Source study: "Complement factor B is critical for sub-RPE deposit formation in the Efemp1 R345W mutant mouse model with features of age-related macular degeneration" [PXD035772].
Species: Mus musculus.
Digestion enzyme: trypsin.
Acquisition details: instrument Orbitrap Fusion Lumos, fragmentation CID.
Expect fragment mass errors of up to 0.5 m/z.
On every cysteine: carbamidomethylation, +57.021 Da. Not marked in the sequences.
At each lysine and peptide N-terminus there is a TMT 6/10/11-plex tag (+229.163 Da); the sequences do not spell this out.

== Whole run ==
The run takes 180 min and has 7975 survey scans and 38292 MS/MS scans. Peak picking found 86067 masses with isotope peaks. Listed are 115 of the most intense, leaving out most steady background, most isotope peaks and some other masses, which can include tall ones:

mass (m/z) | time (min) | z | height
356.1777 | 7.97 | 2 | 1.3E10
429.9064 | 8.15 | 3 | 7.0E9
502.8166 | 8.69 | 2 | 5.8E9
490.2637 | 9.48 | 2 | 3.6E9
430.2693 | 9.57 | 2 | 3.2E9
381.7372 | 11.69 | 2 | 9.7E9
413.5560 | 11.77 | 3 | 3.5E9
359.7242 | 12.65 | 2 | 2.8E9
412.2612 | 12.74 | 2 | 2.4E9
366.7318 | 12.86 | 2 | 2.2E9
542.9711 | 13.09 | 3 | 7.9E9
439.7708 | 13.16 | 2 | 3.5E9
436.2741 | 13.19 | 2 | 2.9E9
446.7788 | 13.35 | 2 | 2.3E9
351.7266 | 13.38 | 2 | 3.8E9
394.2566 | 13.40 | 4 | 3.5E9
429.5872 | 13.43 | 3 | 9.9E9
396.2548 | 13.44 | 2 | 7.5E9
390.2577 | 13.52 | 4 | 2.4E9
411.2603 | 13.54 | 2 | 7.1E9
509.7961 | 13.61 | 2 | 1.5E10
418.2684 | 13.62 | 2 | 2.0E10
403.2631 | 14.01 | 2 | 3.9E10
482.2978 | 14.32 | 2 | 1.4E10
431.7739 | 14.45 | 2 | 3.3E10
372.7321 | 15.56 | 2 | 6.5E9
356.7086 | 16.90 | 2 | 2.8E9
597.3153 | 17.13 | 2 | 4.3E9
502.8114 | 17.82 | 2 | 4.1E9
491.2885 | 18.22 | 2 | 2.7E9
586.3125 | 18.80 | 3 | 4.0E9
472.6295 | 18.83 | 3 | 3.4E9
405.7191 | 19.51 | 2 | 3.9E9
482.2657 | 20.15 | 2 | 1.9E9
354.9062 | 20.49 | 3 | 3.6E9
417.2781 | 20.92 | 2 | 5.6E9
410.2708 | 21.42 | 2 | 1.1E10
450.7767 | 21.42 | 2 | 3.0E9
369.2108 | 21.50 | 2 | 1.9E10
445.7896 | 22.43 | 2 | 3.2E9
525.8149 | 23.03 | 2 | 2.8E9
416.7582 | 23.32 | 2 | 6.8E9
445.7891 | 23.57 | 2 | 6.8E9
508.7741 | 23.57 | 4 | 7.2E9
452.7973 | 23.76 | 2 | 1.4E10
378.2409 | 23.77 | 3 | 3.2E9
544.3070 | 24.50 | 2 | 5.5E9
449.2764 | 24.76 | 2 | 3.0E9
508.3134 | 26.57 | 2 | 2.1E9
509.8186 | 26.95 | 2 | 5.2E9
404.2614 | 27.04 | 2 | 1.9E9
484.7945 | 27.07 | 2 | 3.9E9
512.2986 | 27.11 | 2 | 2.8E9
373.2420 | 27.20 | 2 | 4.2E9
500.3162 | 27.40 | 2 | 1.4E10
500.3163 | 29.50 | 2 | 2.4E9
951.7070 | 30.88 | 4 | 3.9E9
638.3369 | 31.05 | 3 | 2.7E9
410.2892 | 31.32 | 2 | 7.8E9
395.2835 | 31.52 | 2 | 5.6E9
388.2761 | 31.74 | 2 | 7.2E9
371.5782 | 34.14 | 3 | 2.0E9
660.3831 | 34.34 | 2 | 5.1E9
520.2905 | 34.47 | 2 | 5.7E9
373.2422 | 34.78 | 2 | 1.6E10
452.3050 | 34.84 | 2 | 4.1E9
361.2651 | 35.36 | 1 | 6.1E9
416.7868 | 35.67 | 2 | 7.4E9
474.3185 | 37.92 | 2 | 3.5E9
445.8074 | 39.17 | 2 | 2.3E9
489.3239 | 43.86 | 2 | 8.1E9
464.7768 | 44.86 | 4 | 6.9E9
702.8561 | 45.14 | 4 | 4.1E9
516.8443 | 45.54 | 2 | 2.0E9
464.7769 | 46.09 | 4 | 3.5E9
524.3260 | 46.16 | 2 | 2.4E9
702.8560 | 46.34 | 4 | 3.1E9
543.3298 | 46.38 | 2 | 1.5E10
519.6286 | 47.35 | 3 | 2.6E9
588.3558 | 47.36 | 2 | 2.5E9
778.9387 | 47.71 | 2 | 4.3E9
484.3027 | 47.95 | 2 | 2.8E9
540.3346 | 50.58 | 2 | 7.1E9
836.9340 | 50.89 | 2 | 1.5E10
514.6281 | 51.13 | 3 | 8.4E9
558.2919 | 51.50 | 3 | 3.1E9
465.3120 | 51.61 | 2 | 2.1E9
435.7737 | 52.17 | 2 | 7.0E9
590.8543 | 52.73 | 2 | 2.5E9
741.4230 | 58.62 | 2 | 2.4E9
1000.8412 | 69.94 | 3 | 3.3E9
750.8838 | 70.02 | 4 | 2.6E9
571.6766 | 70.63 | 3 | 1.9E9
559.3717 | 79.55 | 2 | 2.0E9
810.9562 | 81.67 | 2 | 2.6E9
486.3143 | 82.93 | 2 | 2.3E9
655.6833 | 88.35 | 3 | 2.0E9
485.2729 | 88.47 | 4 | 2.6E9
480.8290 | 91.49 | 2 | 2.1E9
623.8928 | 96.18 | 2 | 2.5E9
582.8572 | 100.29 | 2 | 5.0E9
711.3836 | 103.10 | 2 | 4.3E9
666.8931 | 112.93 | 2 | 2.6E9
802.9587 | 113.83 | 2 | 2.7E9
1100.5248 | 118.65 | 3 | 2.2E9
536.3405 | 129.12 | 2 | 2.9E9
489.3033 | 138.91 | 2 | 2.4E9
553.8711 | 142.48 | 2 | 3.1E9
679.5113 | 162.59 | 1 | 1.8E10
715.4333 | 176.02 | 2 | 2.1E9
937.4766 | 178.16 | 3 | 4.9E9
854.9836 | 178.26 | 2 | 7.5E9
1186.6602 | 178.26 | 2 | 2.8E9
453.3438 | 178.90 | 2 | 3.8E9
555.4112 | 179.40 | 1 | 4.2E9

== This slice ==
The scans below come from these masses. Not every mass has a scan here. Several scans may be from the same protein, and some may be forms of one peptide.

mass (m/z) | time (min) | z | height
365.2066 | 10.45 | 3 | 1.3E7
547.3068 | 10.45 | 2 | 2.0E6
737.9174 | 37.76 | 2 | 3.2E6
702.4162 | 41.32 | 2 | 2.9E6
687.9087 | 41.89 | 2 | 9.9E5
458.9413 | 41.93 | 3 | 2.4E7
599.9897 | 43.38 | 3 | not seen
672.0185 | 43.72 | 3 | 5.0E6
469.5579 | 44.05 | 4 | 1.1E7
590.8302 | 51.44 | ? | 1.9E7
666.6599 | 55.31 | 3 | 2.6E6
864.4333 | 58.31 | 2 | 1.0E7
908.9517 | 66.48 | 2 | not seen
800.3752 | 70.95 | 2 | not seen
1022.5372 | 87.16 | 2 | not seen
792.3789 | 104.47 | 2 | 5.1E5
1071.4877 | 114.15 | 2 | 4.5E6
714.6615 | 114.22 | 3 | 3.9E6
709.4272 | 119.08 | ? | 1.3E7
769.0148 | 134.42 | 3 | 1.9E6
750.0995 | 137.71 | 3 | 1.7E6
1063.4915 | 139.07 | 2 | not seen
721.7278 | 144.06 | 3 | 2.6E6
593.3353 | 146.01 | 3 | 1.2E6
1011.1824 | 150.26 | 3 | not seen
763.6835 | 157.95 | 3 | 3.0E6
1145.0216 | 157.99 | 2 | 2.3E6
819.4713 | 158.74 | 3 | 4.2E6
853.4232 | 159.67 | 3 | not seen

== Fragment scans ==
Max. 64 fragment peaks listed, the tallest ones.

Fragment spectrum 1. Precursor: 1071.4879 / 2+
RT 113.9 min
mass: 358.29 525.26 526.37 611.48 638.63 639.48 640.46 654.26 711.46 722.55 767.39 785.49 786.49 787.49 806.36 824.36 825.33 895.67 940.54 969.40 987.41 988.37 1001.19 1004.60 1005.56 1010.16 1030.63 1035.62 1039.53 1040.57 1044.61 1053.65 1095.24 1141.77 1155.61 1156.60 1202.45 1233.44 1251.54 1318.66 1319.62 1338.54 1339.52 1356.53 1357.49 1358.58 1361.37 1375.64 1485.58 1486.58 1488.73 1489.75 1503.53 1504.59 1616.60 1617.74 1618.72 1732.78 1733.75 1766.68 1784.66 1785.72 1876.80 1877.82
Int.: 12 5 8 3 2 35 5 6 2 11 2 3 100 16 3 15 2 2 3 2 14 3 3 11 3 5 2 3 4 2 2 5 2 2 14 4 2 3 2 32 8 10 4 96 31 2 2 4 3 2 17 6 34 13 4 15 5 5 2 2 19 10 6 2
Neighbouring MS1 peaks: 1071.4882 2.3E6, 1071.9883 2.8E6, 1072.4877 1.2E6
Ion assignments: 525.26 y5 | 654.26 y6 | 767.39 y7 | 824.36 y8 | 987.41 y9 | 1202.45 y11 | 1356.53 y13 | 1503.53 y14 | 1616.60 y15 | 1784.66 y17 | 358.29 b1 | 526.37 b3 | 639.48 b4 | 786.49 b5 | 940.54 b7 | 1155.61 b9 | 1318.66 b10 | 1375.64 b11 | 1488.73 b12 | 1617.74 b13 | 1732.78 b14 | 1876.80 b16 | 806.36 y8-18 | 969.40 y9-18 | 1338.54 y13-18 | 1485.58 y14-18 | 611.48 a4 | 640.46 b4 13C | 787.49 b5 13C | 825.33 y8 13C | 988.37 y9 13C | 1156.60 b9 13C | 1319.62 b10 13C | 1357.49 y13 13C | 1489.75 b12 13C | 1504.59 y14 13C | 1618.72 b13 13C | 1733.75 b14 13C | 1785.72 y17 13C | 1877.82 b16 13C
Sequence: QPAIM[Oxidation]PGQSYGLEDGSCS [almost certain]

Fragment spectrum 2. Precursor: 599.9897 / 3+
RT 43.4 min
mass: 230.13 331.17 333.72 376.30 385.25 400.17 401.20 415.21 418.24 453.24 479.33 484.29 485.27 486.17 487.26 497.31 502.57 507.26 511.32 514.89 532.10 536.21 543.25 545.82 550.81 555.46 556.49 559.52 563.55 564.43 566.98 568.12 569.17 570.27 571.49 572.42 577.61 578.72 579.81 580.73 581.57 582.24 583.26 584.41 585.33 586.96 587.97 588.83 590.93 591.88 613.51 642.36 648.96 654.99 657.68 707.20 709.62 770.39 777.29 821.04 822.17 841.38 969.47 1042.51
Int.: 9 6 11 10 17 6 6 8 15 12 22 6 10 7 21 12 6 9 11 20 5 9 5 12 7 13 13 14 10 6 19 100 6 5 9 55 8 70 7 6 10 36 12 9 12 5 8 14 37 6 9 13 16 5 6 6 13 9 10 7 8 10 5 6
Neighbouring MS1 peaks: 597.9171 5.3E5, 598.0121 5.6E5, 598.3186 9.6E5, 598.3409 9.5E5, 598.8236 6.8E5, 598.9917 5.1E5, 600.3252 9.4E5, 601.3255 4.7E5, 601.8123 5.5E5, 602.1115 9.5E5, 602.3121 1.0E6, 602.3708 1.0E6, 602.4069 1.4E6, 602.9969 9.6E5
Ion assignments: 385.25 y3 | 484.29 y4 | 555.46 y5 | 642.36 y6 | 770.39 y7 | 841.38 y8 | 969.47 y9 | 485.27 y9^2 | 566.98 y10^2 | 333.72 b4^2 | 415.21 b5^2 | 479.33 b6^2 | 514.89 b7^2 | 578.72 b8^2 | 613.51 b9-18^2 | 648.96 b10-18^2
Sequence: AHNNYQAQSAVPLR [almost certain]

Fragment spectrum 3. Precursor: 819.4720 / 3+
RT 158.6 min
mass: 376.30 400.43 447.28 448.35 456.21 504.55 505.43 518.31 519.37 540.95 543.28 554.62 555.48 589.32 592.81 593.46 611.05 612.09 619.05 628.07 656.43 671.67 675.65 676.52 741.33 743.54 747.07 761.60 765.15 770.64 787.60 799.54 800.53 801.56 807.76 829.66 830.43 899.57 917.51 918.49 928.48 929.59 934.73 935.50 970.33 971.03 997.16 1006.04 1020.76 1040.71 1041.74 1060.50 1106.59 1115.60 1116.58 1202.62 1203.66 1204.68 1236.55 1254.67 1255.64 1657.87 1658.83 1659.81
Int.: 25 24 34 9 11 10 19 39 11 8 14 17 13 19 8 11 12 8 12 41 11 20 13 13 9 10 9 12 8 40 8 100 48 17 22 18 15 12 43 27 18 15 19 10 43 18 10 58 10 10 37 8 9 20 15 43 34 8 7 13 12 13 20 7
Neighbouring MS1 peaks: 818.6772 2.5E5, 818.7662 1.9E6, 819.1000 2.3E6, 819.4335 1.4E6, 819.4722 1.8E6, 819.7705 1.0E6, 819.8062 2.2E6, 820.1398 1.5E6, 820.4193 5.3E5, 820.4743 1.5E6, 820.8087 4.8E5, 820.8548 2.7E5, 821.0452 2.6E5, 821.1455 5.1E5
Ion assignments: 376.30 y1 | 447.28 y2 | 518.31 y3 | 589.32 y4 | 799.54 y6 | 400.43 y6^2 | 928.48 y7 | 1254.67 y10 | 628.07 y10^2 | 671.67 y11^2 | 770.64 y13^2 | 543.28 b3 | 656.43 b4 | 743.54 b5 | 917.51 b7 | 1115.60 b9 | 1202.62 b10 | 765.15 b13^2 | 1657.87 b14 | 829.66 b14^2 | 934.73 b16^2 | 970.33 b17^2 | 1006.04 b18^2 | 1236.55 y10-18 | 619.05 y10-18^2 | 761.60 y13-18^2 | 899.57 b7-18 | 592.81 b10-18^2 | 448.35 y2 13C | 519.37 y3 13C | 800.53 y6 13C | 918.49 b7 13C | 1116.58 b9 13C | 1203.66 b10 13C | 1255.64 y10 13C
Sequence: TLVLSSSPTSPTQEPLAAAK [almost certain]

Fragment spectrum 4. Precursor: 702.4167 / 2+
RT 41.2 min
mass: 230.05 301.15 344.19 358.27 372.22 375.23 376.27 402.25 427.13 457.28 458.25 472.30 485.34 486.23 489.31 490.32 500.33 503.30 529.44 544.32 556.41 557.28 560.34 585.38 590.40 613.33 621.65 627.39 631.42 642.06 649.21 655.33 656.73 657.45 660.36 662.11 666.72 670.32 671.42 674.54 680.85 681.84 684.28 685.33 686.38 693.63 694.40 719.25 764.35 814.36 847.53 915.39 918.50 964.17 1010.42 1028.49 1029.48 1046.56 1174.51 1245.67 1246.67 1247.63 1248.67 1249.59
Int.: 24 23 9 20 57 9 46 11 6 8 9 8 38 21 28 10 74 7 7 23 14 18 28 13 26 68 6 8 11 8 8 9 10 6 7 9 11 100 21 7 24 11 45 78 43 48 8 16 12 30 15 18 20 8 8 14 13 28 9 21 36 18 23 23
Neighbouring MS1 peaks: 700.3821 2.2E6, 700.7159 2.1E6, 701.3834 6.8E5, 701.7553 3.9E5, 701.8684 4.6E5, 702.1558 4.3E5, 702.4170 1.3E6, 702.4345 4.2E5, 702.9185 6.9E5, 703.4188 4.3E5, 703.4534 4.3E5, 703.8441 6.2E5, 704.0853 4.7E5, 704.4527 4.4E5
Ion assignments: 376.27 y1 | 489.31 y2 | 590.40 y3 | 847.53 y5 | 918.50 y6 | 1046.56 y7 | 486.23 b2 | 557.28 b3 | 685.33 b4 | 814.36 b5 | 915.39 b6 | 1028.49 b7 | 472.30 y2-17 | 1010.42 b7-18 | 458.25 a2 | 529.44 a3 | 657.45 a4 | 358.27 b1 or y1-18 | 693.63 p-18^2 | 490.32 y2 13C | 686.38 b4 13C
Sequence: QQAQETLK [almost certain]

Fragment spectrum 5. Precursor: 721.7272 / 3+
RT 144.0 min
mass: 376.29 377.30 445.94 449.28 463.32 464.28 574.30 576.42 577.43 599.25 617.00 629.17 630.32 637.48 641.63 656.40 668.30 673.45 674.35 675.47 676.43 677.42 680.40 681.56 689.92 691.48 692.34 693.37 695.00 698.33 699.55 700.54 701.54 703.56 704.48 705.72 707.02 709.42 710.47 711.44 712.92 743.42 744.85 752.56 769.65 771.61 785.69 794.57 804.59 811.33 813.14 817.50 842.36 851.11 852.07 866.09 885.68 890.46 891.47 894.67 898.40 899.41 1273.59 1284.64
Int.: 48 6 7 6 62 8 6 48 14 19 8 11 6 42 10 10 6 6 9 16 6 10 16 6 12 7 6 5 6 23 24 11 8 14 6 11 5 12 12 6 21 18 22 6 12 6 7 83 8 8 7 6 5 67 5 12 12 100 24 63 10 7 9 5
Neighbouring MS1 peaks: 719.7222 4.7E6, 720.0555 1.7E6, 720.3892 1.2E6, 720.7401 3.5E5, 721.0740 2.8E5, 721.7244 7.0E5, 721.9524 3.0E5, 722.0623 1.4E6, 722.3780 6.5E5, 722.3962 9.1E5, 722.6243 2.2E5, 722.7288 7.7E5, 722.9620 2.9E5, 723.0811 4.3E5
Ion assignments: 376.29 y1 | 463.32 y2 | 576.42 y3 | 675.47 y4 | 804.59 y5 | 1273.59 y9 | 637.48 y9^2 | 743.42 b5 | 890.46 b6 | 680.40 b10^2 | 744.85 b11^2 | 794.57 b12^2 | 851.11 b13^2 | 894.67 b14^2 | 885.68 b14-18^2 | 377.30 y1 13C | 464.28 y2 13C | 577.43 y3 13C | 676.43 y4 13C | 891.47 b6 13C
Sequence: GSQQLFPENEEVISK [almost certain]

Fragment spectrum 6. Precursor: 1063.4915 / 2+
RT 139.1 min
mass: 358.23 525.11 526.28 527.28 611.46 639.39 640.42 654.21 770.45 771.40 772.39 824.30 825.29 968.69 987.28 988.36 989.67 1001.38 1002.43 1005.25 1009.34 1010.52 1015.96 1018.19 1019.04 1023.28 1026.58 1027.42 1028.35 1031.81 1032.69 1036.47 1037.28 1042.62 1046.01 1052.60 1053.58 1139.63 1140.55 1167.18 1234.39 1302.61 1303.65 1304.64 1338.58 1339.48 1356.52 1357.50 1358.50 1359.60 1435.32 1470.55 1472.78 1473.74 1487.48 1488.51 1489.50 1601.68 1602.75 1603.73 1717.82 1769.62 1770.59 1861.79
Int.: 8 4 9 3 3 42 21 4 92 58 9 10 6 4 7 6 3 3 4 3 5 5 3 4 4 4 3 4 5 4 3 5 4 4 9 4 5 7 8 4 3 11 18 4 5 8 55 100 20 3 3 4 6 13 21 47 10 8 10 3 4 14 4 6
Against scan 1, this peptide measures about 15.99 Da lighter. Recurring here: that scan's b1, b3, b4, y5, y6, y8, y9 and y13. Shifted by that mass: that scan's b5 to 770.45, b9 to 1139.63, b10 to 1302.61, b12 to 1472.78, b13 to 1601.68.
Ion assignments: 525.11 y5 | 654.21 y6 | 824.30 y8 | 987.28 y9 | 1356.52 y13 | 1487.48 y14 | 358.23 b1 | 526.28 b3 | 639.39 b4 | 770.45 b5 | 1052.60 b8 | 1139.63 b9 | 1302.61 b10 | 1472.78 b12 | 1601.68 b13 | 1338.58 y13-18 | 1339.48 y13-17 | 1470.55 y14-17 | 611.46 a4 | 527.28 b3 13C | 640.42 b4 13C | 771.40 b5 13C | 825.29 y8 13C
Sequence: QPAIMPGQSYGLEDGSCS [almost certain]

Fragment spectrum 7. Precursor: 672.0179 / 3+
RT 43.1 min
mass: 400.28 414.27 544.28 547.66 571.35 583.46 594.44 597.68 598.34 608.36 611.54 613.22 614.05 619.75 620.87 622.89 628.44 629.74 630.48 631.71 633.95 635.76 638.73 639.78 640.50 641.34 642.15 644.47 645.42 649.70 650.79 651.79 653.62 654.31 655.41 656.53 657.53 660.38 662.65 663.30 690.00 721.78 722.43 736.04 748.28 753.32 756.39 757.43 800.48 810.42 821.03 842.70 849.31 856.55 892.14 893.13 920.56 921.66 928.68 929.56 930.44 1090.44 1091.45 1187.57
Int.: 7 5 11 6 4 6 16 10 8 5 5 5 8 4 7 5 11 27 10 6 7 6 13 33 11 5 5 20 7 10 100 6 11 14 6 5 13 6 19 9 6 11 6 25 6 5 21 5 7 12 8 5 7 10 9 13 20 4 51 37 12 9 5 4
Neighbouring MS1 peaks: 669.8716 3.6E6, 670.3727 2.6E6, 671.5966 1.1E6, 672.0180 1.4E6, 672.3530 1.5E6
Ion assignments: 544.28 y6 | 748.28 y8 | 849.31 y9 | 1090.44 y12 | 1187.57 y13 | 594.44 y13^2 | 622.89 y14^2 | 722.43 y16^2 | 571.35 b4 | 583.46 b11^2 | 633.95 b12^2 | 662.65 b13^2 | 736.04 b14^2 | 821.03 b16^2 | 856.55 b17^2 | 892.14 b18^2 | 810.42 b7-17 | 653.62 b13-18^2 | 920.56 y10 or b19^2 | 1091.45 y12 13C
Sequence: GARGAQGPP[Oxidation]GATGFP[Oxidation]GAAGR [more likely than not]

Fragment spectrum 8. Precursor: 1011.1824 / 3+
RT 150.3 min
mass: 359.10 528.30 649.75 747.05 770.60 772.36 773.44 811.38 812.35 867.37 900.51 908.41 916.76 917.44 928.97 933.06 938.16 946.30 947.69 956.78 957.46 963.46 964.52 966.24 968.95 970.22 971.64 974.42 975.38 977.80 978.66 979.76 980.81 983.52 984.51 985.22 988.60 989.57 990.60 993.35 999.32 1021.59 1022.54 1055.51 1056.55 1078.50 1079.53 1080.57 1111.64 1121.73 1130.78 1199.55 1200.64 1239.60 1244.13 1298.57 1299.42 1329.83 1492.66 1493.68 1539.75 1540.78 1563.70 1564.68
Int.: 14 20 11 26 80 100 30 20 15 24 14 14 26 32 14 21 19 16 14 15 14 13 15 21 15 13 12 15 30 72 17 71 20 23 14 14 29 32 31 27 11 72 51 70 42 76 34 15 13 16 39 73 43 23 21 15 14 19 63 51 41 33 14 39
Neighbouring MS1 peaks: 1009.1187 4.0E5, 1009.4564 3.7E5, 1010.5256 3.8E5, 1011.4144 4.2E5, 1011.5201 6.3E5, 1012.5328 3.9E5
Ion assignments: 772.36 y7 | 1055.51 y10 | 528.30 y10^2 | 1199.55 y12 | 1298.57 y13 | 649.75 y13^2 | 1539.75 y16 | 770.60 y16^2 | 928.97 y19^2 | 977.80 y20^2 | 1329.83 y28^2 | 811.38 b7 | 908.41 b8 | 1021.59 b9 | 1078.50 b10 | 1492.66 b14 | 747.05 b14^2 | 917.44 b18^2 | 1130.78 b23^2 | 1121.73 b23-18^2 | 867.37 b17^2 or y8-18 | 773.44 y7 13C | 1022.54 b9 13C | 1056.55 y10 13C | 1079.53 b10 13C | 1200.64 y12 13C | 1299.42 y13 13C | 1493.68 b14 13C | 1540.78 y16 13C
Sequence: GSP[Oxidation]GPP[Oxidation]GPIGPP[Oxidation]GFP[Oxidation]GAVGSP[Oxidation]GLP[Oxidation]GLQGER [less likely]

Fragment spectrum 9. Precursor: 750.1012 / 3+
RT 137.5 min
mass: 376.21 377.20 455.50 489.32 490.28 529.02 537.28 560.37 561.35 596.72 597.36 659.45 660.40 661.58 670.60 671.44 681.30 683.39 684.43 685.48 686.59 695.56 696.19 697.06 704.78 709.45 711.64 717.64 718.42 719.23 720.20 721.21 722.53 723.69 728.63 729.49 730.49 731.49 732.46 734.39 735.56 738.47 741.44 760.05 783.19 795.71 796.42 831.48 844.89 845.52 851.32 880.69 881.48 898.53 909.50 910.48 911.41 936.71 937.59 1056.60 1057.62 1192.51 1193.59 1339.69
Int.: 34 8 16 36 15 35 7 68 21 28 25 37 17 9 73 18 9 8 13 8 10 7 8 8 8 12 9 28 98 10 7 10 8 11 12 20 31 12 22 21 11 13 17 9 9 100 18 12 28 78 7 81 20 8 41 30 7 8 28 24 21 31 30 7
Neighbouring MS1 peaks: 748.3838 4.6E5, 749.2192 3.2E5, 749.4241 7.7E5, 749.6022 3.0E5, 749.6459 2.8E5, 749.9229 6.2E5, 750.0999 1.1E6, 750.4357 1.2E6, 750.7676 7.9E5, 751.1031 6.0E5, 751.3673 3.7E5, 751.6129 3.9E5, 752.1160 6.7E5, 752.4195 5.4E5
Ion assignments: 376.21 y1 | 489.32 y2 | 560.37 y3 | 659.45 y4 | 730.49 y5 | 1056.60 y8 | 529.02 y8^2 | 1339.69 y11 | 670.60 y11^2 | 783.19 y14^2 | 537.28 b3 | 684.43 b4 | 741.44 b5 | 909.50 b7 | 455.50 b7^2 | 1192.51 b10 | 596.72 b10^2 | 696.19 b12^2 | 760.05 b13^2 | 795.71 b14^2 | 844.89 b15^2 | 880.69 b16^2 | 377.20 y1 13C | 490.28 y2 13C | 561.35 y3 13C | 660.40 y4 13C | 731.49 y5 13C | 910.48 b7 13C
Sequence: GHLFGPAPGEPTQAVAIK [almost certain]

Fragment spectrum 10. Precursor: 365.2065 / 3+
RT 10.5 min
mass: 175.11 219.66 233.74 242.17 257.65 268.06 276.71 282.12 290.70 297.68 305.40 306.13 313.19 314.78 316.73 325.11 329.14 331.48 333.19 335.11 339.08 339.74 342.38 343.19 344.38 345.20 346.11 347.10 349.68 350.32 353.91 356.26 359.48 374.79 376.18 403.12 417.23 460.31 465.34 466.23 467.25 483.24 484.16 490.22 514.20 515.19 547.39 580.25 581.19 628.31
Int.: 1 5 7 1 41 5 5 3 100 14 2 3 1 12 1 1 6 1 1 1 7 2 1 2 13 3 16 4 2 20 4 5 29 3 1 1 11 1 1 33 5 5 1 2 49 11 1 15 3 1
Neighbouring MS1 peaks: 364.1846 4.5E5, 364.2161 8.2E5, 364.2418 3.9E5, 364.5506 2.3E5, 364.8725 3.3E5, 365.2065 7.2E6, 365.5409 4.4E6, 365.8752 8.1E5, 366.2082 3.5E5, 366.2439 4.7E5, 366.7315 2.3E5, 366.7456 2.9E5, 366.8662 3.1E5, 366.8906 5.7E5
Ion assignments: 346.11 y3 | 417.23 y4 | 514.20 y5 | 257.65 y5^2 | 314.78 y6^2 | 466.23 b2 | 233.74 b2^2 | 580.25 b3 | 290.70 b3^2 | 339.08 b4^2 | 359.48 p-18^3 | 467.25 b2 13C | 515.19 y5 13C | 581.19 b3 13C
Sequence: VHNPAGNR [almost certain]

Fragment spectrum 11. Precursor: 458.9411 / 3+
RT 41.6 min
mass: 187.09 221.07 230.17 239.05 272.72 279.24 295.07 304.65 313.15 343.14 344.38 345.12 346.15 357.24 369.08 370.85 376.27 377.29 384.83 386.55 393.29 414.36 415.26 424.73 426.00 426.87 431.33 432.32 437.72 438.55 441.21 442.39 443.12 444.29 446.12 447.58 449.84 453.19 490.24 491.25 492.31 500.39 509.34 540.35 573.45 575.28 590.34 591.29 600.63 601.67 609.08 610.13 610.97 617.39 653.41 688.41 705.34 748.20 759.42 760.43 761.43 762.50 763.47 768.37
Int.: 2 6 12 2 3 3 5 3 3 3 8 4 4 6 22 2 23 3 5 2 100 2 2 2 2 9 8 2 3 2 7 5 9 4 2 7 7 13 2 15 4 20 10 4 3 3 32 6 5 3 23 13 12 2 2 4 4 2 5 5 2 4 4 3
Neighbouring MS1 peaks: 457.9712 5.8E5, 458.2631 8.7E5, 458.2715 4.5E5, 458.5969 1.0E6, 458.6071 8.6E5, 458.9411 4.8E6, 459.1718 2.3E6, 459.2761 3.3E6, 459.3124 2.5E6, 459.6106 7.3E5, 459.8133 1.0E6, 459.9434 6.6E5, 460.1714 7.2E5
Ion assignments: 376.27 y1 | 491.25 y2 | 590.34 y3 | 705.34 y4 | 393.29 b5^2 | 443.12 b6^2 | 500.39 b2 or b7^2 | 453.19 p-18^3 | 377.29 y1 13C | 492.31 y2 13C | 591.29 y3 13C
Sequence: RNGIDVDK [almost certain]

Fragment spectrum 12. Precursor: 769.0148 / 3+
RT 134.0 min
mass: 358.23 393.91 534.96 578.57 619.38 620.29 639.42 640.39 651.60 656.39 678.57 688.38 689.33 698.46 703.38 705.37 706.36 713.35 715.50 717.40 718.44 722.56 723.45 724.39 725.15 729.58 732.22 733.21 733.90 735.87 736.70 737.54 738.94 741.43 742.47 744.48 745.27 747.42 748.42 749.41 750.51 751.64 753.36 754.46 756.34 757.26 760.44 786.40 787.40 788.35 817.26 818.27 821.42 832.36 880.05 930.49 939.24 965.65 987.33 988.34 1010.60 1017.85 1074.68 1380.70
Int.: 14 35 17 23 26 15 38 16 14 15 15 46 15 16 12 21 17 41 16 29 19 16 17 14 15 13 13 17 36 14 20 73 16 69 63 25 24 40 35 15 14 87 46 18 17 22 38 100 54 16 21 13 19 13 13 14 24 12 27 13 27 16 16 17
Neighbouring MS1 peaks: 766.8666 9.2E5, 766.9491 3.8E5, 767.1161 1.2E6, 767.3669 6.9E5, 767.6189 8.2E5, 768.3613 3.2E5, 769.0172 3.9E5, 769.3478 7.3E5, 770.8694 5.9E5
Compared with scan 1, this peptide measures about 163.06 Da heavier. Shared peaks include that scan's b1, b4 and b5. Moved by the same mass: scan 1's y6 to 817.26 (y7 here), y8 to 987.33 (y9 here).
Ion assignments: 817.26 y7 | 987.33 y9 | 358.23 b1 | 639.42 b4 | 786.40 b5 | 393.91 b5^2 | 578.57 b9^2 | 688.38 b11^2 | 939.24 b16^2 | 735.87 b12-18^2 | 640.39 b4 13C | 787.40 b5 13C | 818.27 y7 13C | 988.34 y9 13C
Sequence: QPAIM[Oxidation]PGQSYGLEDGSCSY [more likely than not]; else QPAIMP[Oxidation]GQSYGLEDGSCSY [less likely]
These differ only in where the modification sits.

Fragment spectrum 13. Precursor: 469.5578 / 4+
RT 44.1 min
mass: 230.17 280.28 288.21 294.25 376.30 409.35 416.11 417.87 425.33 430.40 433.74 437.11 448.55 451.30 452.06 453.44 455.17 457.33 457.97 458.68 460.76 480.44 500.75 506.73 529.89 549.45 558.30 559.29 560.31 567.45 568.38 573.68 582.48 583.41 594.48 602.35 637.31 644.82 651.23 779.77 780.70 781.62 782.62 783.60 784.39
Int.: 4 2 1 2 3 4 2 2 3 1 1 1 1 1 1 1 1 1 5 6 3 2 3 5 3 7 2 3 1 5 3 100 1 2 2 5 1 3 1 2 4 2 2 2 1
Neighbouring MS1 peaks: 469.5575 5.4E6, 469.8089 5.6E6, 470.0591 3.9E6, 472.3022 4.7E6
Ion assignments: 376.30 y1 | 602.35 y3 | 529.89 y5^2 | 644.82 y7^2 | 409.35 b3^2
Sequence: KTEVKPEK [almost certain]

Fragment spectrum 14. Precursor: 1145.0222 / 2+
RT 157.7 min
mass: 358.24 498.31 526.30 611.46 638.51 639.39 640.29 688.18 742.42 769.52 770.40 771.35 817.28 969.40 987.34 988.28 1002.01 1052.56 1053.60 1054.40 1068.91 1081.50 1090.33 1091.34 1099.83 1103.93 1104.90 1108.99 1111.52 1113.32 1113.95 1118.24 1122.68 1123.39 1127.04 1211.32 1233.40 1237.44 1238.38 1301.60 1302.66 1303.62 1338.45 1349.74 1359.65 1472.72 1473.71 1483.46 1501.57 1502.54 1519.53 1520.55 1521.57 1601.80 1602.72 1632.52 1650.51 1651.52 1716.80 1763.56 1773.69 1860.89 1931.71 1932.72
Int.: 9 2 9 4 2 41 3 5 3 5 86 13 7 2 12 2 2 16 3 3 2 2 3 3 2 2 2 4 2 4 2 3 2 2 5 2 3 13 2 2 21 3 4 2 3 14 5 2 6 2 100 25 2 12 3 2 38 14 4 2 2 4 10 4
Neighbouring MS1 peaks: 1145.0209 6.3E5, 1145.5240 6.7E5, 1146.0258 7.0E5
Against scan 6, this peptide measures about 163.06 Da heavier. Shared peaks include scan 6's b1, b3, b4, b5, b8, b10, b12 and b13. Moved by the same mass: that scan's y5 to 688.18 (y6 here), y6 to 817.28 (y7 here), y8 to 987.34 (y9 here), y13 to 1519.53 (y14 here), y14 to 1650.51 (y15 here).
Ion assignments: 688.18 y6 | 817.28 y7 | 987.34 y9 | 1237.44 y11 | 1519.53 y14 | 1650.51 y15 | 1763.56 y16 | 1931.71 y18 | 358.24 b1 | 526.30 b3 | 639.39 b4 | 770.40 b5 | 1052.56 b8 | 1302.66 b10 | 1359.65 b11 | 1472.72 b12 | 1601.80 b13 | 1716.80 b14 | 1860.89 b16 | 969.40 y9-18 | 1501.57 y14-18 | 1632.52 y15-18 | 498.31 a3 | 611.46 a4 | 742.42 a5 | 1111.52 a9 | 640.29 b4 13C | 771.35 b5 13C | 988.28 y9 13C | 1053.60 b8 13C | 1238.38 y11 13C | 1303.62 b10 13C | 1473.71 b12 13C | 1520.55 y14 13C | 1602.72 b13 13C | 1651.52 y15 13C | 1932.72 y18 13C
Sequence: QPAIMPGQSYGLEDGSCSY [almost certain]

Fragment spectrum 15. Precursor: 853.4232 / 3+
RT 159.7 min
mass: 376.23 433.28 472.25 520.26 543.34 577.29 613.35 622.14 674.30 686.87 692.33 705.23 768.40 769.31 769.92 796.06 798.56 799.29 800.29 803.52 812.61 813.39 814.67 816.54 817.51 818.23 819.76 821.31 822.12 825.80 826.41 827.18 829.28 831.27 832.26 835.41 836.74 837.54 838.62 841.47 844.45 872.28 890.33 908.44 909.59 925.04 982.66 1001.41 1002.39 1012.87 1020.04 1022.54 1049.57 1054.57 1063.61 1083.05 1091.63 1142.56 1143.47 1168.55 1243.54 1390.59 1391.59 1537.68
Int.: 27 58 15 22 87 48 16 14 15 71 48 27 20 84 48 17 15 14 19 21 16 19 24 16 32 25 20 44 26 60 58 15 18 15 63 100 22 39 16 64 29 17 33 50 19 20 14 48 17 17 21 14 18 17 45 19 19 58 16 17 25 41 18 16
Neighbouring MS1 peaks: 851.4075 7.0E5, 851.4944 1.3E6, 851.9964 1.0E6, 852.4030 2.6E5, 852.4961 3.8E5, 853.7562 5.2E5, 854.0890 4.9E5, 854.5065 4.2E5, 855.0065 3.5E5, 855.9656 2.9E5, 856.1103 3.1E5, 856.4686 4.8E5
Ion assignments: 376.23 y1 | 433.28 y2 | 520.26 y3 | 577.29 y4 | 692.33 y5 | 821.31 y6 | 908.44 y7 | 1168.55 y9 | 472.25 b2 | 543.34 b3 | 768.40 b5 | 1142.56 b8 | 1243.54 b9 | 1390.59 b10 | 1537.68 b11 | 769.31 b11^2 | 825.80 b12^2 | 1020.04 b16^2 | 1063.61 b17^2 | 674.30 y5-18 | 613.35 b9-18^2 | 686.87 b10-18^2 | 925.04 b14-18^2 | 982.66 b15-18^2 | 1054.57 b17-18^2 | 1083.05 b18-18^2 | 822.12 y6 13C | 909.59 y7 13C | 1143.47 b8 13C | 1391.59 b10 13C
Sequence: ELAPQCDVTFM[Oxidation]LSEDGSGK [almost certain]

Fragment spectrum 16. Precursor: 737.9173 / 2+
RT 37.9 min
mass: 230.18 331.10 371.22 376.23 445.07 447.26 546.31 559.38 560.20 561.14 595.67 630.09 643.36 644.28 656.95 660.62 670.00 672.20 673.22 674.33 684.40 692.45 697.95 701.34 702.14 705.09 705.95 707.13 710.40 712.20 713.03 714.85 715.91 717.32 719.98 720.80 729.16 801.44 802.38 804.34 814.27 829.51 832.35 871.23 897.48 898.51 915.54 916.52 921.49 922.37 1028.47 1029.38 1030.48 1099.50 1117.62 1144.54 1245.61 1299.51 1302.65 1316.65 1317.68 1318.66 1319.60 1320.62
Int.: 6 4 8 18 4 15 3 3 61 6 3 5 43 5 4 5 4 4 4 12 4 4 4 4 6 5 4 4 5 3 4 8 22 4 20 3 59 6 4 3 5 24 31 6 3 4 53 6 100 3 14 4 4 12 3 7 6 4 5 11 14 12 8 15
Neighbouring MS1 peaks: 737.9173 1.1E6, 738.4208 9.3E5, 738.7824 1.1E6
Ion assignments: 376.23 y1 | 447.26 y2 | 546.31 y3 | 643.36 y4 | 801.44 y6 | 915.54 y7 | 1144.54 y9 | 331.10 b1 | 560.20 b3 | 674.33 b4 | 832.35 b6 | 1028.47 b8 | 1099.50 b9 | 897.48 y7-18 | 898.51 y7-17 | 814.27 b6-18 | 804.34 a6 | 729.16 p-18^2 | 561.14 b3 13C | 644.28 y4 13C | 916.52 y7 13C | 1029.38 b8 13C
Sequence: TNDNGTPVAK [almost certain]

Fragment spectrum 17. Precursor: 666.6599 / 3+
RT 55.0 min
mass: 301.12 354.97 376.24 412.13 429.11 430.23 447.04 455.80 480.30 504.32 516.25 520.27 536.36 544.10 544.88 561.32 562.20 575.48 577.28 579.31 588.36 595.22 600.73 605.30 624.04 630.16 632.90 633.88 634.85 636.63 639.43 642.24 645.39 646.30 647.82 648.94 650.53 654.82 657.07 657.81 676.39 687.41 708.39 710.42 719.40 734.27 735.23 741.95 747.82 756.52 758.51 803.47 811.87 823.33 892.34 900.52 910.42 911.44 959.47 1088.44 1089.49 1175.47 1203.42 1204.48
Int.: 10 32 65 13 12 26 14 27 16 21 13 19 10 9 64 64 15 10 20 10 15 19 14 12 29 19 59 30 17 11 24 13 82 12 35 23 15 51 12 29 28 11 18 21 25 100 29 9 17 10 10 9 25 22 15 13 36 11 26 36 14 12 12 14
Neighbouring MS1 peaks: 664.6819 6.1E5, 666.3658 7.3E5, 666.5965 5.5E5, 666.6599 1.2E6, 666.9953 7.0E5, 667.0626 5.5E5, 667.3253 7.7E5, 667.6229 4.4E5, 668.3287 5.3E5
Ion assignments: 376.24 y1 | 504.32 y2 | 561.32 y3 | 708.39 y4 | 354.97 y4^2 | 823.33 y5 | 412.13 y5^2 | 910.42 y6 | 455.80 y6^2 | 520.27 y7^2 | 632.90 y9^2 | 741.95 y10^2 | 301.12 b1 | 516.25 b3 | 734.27 b4 | 959.47 b6 | 480.30 b6^2 | 1088.44 b7 | 544.88 b7^2 | 1175.47 b8 | 588.36 b8^2 | 719.40 b10^2 | 747.82 b11^2 | 811.87 b12^2 | 579.31 b8-18^2 | 710.42 b10-18^2 | 562.20 y3 13C | 735.23 b4 13C | 911.44 y6 13C | 1089.49 b7 13C
Sequence: ASQW[Dioxidation]PQESDM[Oxidation]GQK [highly likely]

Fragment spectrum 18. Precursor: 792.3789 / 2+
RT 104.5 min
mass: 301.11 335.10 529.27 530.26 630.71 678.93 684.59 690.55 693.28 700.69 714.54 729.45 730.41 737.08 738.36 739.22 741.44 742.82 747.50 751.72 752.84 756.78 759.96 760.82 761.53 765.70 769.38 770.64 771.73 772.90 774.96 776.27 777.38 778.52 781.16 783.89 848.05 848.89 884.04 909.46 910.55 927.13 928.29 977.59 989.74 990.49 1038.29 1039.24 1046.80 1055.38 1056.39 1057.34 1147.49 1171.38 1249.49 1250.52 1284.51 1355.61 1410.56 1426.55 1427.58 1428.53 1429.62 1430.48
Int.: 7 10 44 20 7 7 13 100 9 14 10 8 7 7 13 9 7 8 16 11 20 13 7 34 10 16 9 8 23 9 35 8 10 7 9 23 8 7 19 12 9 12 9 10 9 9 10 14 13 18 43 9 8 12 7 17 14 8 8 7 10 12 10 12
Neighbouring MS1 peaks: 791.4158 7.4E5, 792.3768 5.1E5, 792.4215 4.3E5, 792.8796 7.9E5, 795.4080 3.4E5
Ion assignments: 335.10 y2 | 927.13 y7 | 1055.38 y8 | 301.11 b1 | 529.27 b3 | 714.54 b5 | 1249.49 b9 | 1038.29 y8-17 | 530.26 b3 13C | 928.29 y7 13C
Sequence: ALDQGFQMECR [highly likely]

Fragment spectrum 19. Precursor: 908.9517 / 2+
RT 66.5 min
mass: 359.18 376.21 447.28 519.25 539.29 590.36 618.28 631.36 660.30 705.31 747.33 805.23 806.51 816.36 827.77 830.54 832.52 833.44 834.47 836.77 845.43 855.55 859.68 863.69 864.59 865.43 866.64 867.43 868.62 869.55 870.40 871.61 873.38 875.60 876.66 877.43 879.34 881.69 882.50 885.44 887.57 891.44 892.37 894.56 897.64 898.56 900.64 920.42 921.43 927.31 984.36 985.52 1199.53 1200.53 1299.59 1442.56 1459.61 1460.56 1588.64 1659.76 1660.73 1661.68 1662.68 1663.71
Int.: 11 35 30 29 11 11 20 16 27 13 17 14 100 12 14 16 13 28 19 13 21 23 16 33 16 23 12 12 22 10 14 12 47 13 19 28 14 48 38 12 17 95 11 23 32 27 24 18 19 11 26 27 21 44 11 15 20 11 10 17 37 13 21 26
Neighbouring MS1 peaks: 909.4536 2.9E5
Ion assignments: 376.21 y1 | 539.29 y2 | 897.64 y5 | 984.36 y6 | 1199.53 y8 | 359.18 b1 | 519.25 b2 | 618.28 b3 | 705.31 b4 | 833.44 b5 | 920.42 b6 | 816.36 b5-17 | 590.36 a3 | 834.47 b5 13C
Sequence: ECVSQSPTCYK [almost certain]

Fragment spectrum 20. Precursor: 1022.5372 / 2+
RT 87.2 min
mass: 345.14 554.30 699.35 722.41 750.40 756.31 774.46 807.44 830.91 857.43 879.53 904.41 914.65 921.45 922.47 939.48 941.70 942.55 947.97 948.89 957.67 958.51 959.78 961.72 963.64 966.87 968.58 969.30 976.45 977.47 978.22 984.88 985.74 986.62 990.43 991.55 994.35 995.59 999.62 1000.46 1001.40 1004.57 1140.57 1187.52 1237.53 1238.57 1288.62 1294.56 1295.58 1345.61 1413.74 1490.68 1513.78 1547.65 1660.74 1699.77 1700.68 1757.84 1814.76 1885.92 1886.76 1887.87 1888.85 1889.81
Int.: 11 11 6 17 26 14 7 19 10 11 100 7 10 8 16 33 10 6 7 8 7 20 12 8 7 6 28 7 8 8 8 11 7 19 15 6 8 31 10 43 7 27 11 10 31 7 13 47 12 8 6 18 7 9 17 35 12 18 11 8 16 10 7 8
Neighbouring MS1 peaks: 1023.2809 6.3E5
Ion assignments: 345.14 y3 | 699.35 y7 | 756.31 y8 | 857.43 y9 | 1140.57 y12 | 1237.53 y13 | 1294.56 y14 | 1490.68 y16 | 1547.65 y17 | 774.46 y17^2 | 1660.74 y18 | 830.91 y18^2 | 1757.84 y19 | 879.53 y19^2 | 554.30 b4 | 750.40 b6 | 807.44 b7 | 904.41 b8 | 1187.52 b11 | 1288.62 b12 | 1345.61 b13 | 1513.78 b15 | 1699.77 b17 | 999.62 b9-18 | 722.41 a6 | 1238.57 y13 13C | 1295.58 y14 13C | 1700.68 b17 13C
Sequence: GPP[Oxidation]GPVGPP[Oxidation]GLTGPAGEP[Oxidation]GR [more likely than not]

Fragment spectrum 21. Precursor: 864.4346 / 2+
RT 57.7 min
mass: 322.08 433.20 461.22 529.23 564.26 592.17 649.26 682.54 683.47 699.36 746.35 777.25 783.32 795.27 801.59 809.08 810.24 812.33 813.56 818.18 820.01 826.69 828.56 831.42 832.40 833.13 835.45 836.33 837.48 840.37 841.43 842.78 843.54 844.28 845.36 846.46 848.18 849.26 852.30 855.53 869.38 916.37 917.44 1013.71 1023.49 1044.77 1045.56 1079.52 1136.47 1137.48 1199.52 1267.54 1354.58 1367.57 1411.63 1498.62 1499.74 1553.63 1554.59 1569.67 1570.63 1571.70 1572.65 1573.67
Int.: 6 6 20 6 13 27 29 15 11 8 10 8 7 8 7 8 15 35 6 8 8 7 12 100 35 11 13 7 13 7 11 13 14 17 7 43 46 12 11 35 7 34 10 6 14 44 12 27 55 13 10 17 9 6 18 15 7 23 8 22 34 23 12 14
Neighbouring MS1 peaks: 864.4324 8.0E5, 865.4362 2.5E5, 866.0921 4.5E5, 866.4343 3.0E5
Ion assignments: 529.23 y5 | 699.36 y7 | 812.33 y8 | 869.38 y9 | 1079.52 y11 | 1136.47 y12 | 1267.54 y13 | 1354.58 y14 | 1411.63 y15 | 461.22 b3 | 592.17 b4 | 649.26 b5 | 746.35 b6 | 916.37 b8 | 1199.52 b11 | 1367.57 b13 | 1553.63 b15 | 795.27 y8-17 | 852.30 y9-17 | 841.43 b7-18 | 433.20 a3 | 564.26 a4 | 831.42 a7 | 855.53 p-18^2 | 917.44 b8 13C | 1137.48 y12 13C | 1554.59 b15 13C
Sequence: SGSMGPIGP[Oxidation]P[Oxidation]GPAGER [more likely than not]

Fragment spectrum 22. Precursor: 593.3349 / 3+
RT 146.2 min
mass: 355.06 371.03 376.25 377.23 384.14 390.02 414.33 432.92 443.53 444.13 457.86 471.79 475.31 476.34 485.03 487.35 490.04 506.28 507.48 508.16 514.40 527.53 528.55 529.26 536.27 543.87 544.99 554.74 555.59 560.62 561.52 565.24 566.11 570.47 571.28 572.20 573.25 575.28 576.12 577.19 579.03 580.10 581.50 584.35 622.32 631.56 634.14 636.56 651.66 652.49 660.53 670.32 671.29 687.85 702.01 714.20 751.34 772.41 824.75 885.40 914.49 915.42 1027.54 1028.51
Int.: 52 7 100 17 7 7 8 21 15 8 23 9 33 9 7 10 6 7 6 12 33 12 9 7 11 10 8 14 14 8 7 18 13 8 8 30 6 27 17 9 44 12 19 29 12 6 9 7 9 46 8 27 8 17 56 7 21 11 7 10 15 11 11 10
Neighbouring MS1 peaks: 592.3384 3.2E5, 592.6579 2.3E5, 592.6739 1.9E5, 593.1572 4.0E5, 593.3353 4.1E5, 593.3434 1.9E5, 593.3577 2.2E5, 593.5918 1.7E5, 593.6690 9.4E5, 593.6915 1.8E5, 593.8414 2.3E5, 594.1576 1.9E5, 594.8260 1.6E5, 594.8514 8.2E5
Ion assignments: 376.25 y1 | 475.31 y2 | 622.32 y3 | 751.34 y4 | 432.92 y5^2 | 506.28 y6^2 | 554.74 y7^2 | 670.32 b4 | 384.14 b5^2 | 914.49 b6 | 457.86 b6^2 | 1027.54 b7 | 514.40 b7^2 | 579.03 b8^2 | 652.49 b9^2 | 702.01 b10^2 | 377.23 y1 13C | 476.34 y2 13C | 671.29 b4 13C | 915.42 b6 13C
Sequence: QPTNPFLEM[Oxidation]VK [almost certain]

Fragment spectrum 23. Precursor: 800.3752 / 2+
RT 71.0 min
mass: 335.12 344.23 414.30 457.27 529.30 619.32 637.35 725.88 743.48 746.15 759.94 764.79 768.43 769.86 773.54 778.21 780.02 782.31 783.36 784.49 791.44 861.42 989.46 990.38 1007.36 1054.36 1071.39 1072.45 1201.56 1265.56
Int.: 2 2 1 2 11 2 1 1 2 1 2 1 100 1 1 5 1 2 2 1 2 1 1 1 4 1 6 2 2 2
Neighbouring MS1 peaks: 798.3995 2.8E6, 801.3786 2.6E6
Against scan 18, this peptide measures about 15.99 Da heavier. Shared peaks include scan 18's b3 and y2. Shifted by that mass: that scan's b9 to 1265.56, y8 to 1071.39.
Ion assignments: 335.12 y2 | 1071.39 y8 | 529.30 b3 | 861.42 b6 | 989.46 b7 | 1265.56 b9 | 990.38 b7 13C | 1072.45 y8 13C
Sequence: ALDQGFQM[Oxidation]ECR [highly likely]

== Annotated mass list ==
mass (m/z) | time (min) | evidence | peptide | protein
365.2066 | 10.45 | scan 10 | VHNPAGNR | Tes
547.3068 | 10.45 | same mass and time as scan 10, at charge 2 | VHNPAGNR | Tes
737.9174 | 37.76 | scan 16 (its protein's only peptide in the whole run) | TNDNGTPVAK | Slc34a2 (rests on one peptide)
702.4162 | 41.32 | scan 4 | QQAQETLK | Alpl
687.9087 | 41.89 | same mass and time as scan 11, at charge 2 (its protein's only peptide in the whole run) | RNGIDVDK | Samhd1 (rests on one peptide)
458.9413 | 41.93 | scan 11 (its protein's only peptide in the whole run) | RNGIDVDK | Samhd1 (rests on one peptide)
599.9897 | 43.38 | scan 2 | AHNNYQAQSAVPLR | Alpl
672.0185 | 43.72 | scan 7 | GARGAQGPP[Oxidation]GATGFP[Oxidation]GAAGR (uncertain) | Col2a1, if the peptide is right
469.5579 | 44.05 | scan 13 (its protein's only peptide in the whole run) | KTEVKPEK | Usp8 (rests on one peptide)
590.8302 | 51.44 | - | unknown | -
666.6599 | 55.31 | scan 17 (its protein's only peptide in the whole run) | ASQW[Dioxidation]PQESDM[Oxidation]GQK | Sun1 (rests on one peptide)
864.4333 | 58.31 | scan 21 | SGSMGPIGP[Oxidation]P[Oxidation]GPAGER (uncertain) | Col16a1, if the peptide is right
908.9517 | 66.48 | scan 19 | ECVSQSPTCYK | Nbas
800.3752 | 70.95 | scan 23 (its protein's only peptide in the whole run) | ALDQGFQM[Oxidation]ECR | Gucy2e (rests on one peptide)
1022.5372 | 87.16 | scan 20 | GPP[Oxidation]GPVGPP[Oxidation]GLTGPAGEP[Oxidation]GR (uncertain) | Col2a1, if the peptide is right
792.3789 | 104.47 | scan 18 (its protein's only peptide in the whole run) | ALDQGFQMECR | Gucy2e (rests on one peptide)
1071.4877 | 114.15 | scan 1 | QPAIM[Oxidation]PGQSYGLEDGSCS | Hnrnpl
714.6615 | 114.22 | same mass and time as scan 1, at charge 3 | QPAIM[Oxidation]PGQSYGLEDGSCS | Hnrnpl
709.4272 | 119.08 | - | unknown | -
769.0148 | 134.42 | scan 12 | QPAIM[Oxidation]PGQSYGLEDGSCSY (site uncertain) | Hnrnpl
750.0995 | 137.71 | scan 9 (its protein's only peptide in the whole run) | GHLFGPAPGEPTQAVAIK | Ror2 (rests on one peptide)
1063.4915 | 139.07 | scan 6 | QPAIMPGQSYGLEDGSCS | Hnrnpl
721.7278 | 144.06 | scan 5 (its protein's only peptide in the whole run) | GSQQLFPENEEVISK | Btbd8 (rests on one peptide)
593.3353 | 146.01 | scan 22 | QPTNPFLEM[Oxidation]VK | Pds5a
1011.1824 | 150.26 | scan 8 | GSP[Oxidation]GPP[Oxidation]GPIGPP[Oxidation]GFP[Oxidation]GAVGSP[Oxidation]GLP[Oxidation]GLQGER (only a guess) | Col16a1, if the peptide is right
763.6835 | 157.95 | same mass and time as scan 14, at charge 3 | QPAIMPGQSYGLEDGSCSY | Hnrnpl
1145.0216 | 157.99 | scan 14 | QPAIMPGQSYGLEDGSCSY | Hnrnpl
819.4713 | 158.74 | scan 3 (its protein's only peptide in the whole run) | TLVLSSSPTSPTQEPLAAAK | Rab3ip (rests on one peptide)
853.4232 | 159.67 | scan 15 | ELAPQCDVTFM[Oxidation]LSEDGSGK | Hkdc1

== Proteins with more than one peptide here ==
- Scans 1, 6, 12 and 14: 2 peptides of Heterogeneous nuclear ribonucleoprotein L (Hnrnpl, Q8R081). These scans cover residues 453-471 of its 586 residues.
- Scans 2 and 4: 2 peptides of Alkaline phosphatase, tissue-nonspecific isozyme (Alpl, P09242). These scans cover residues 31-38 and 437-450 of its 524 residues.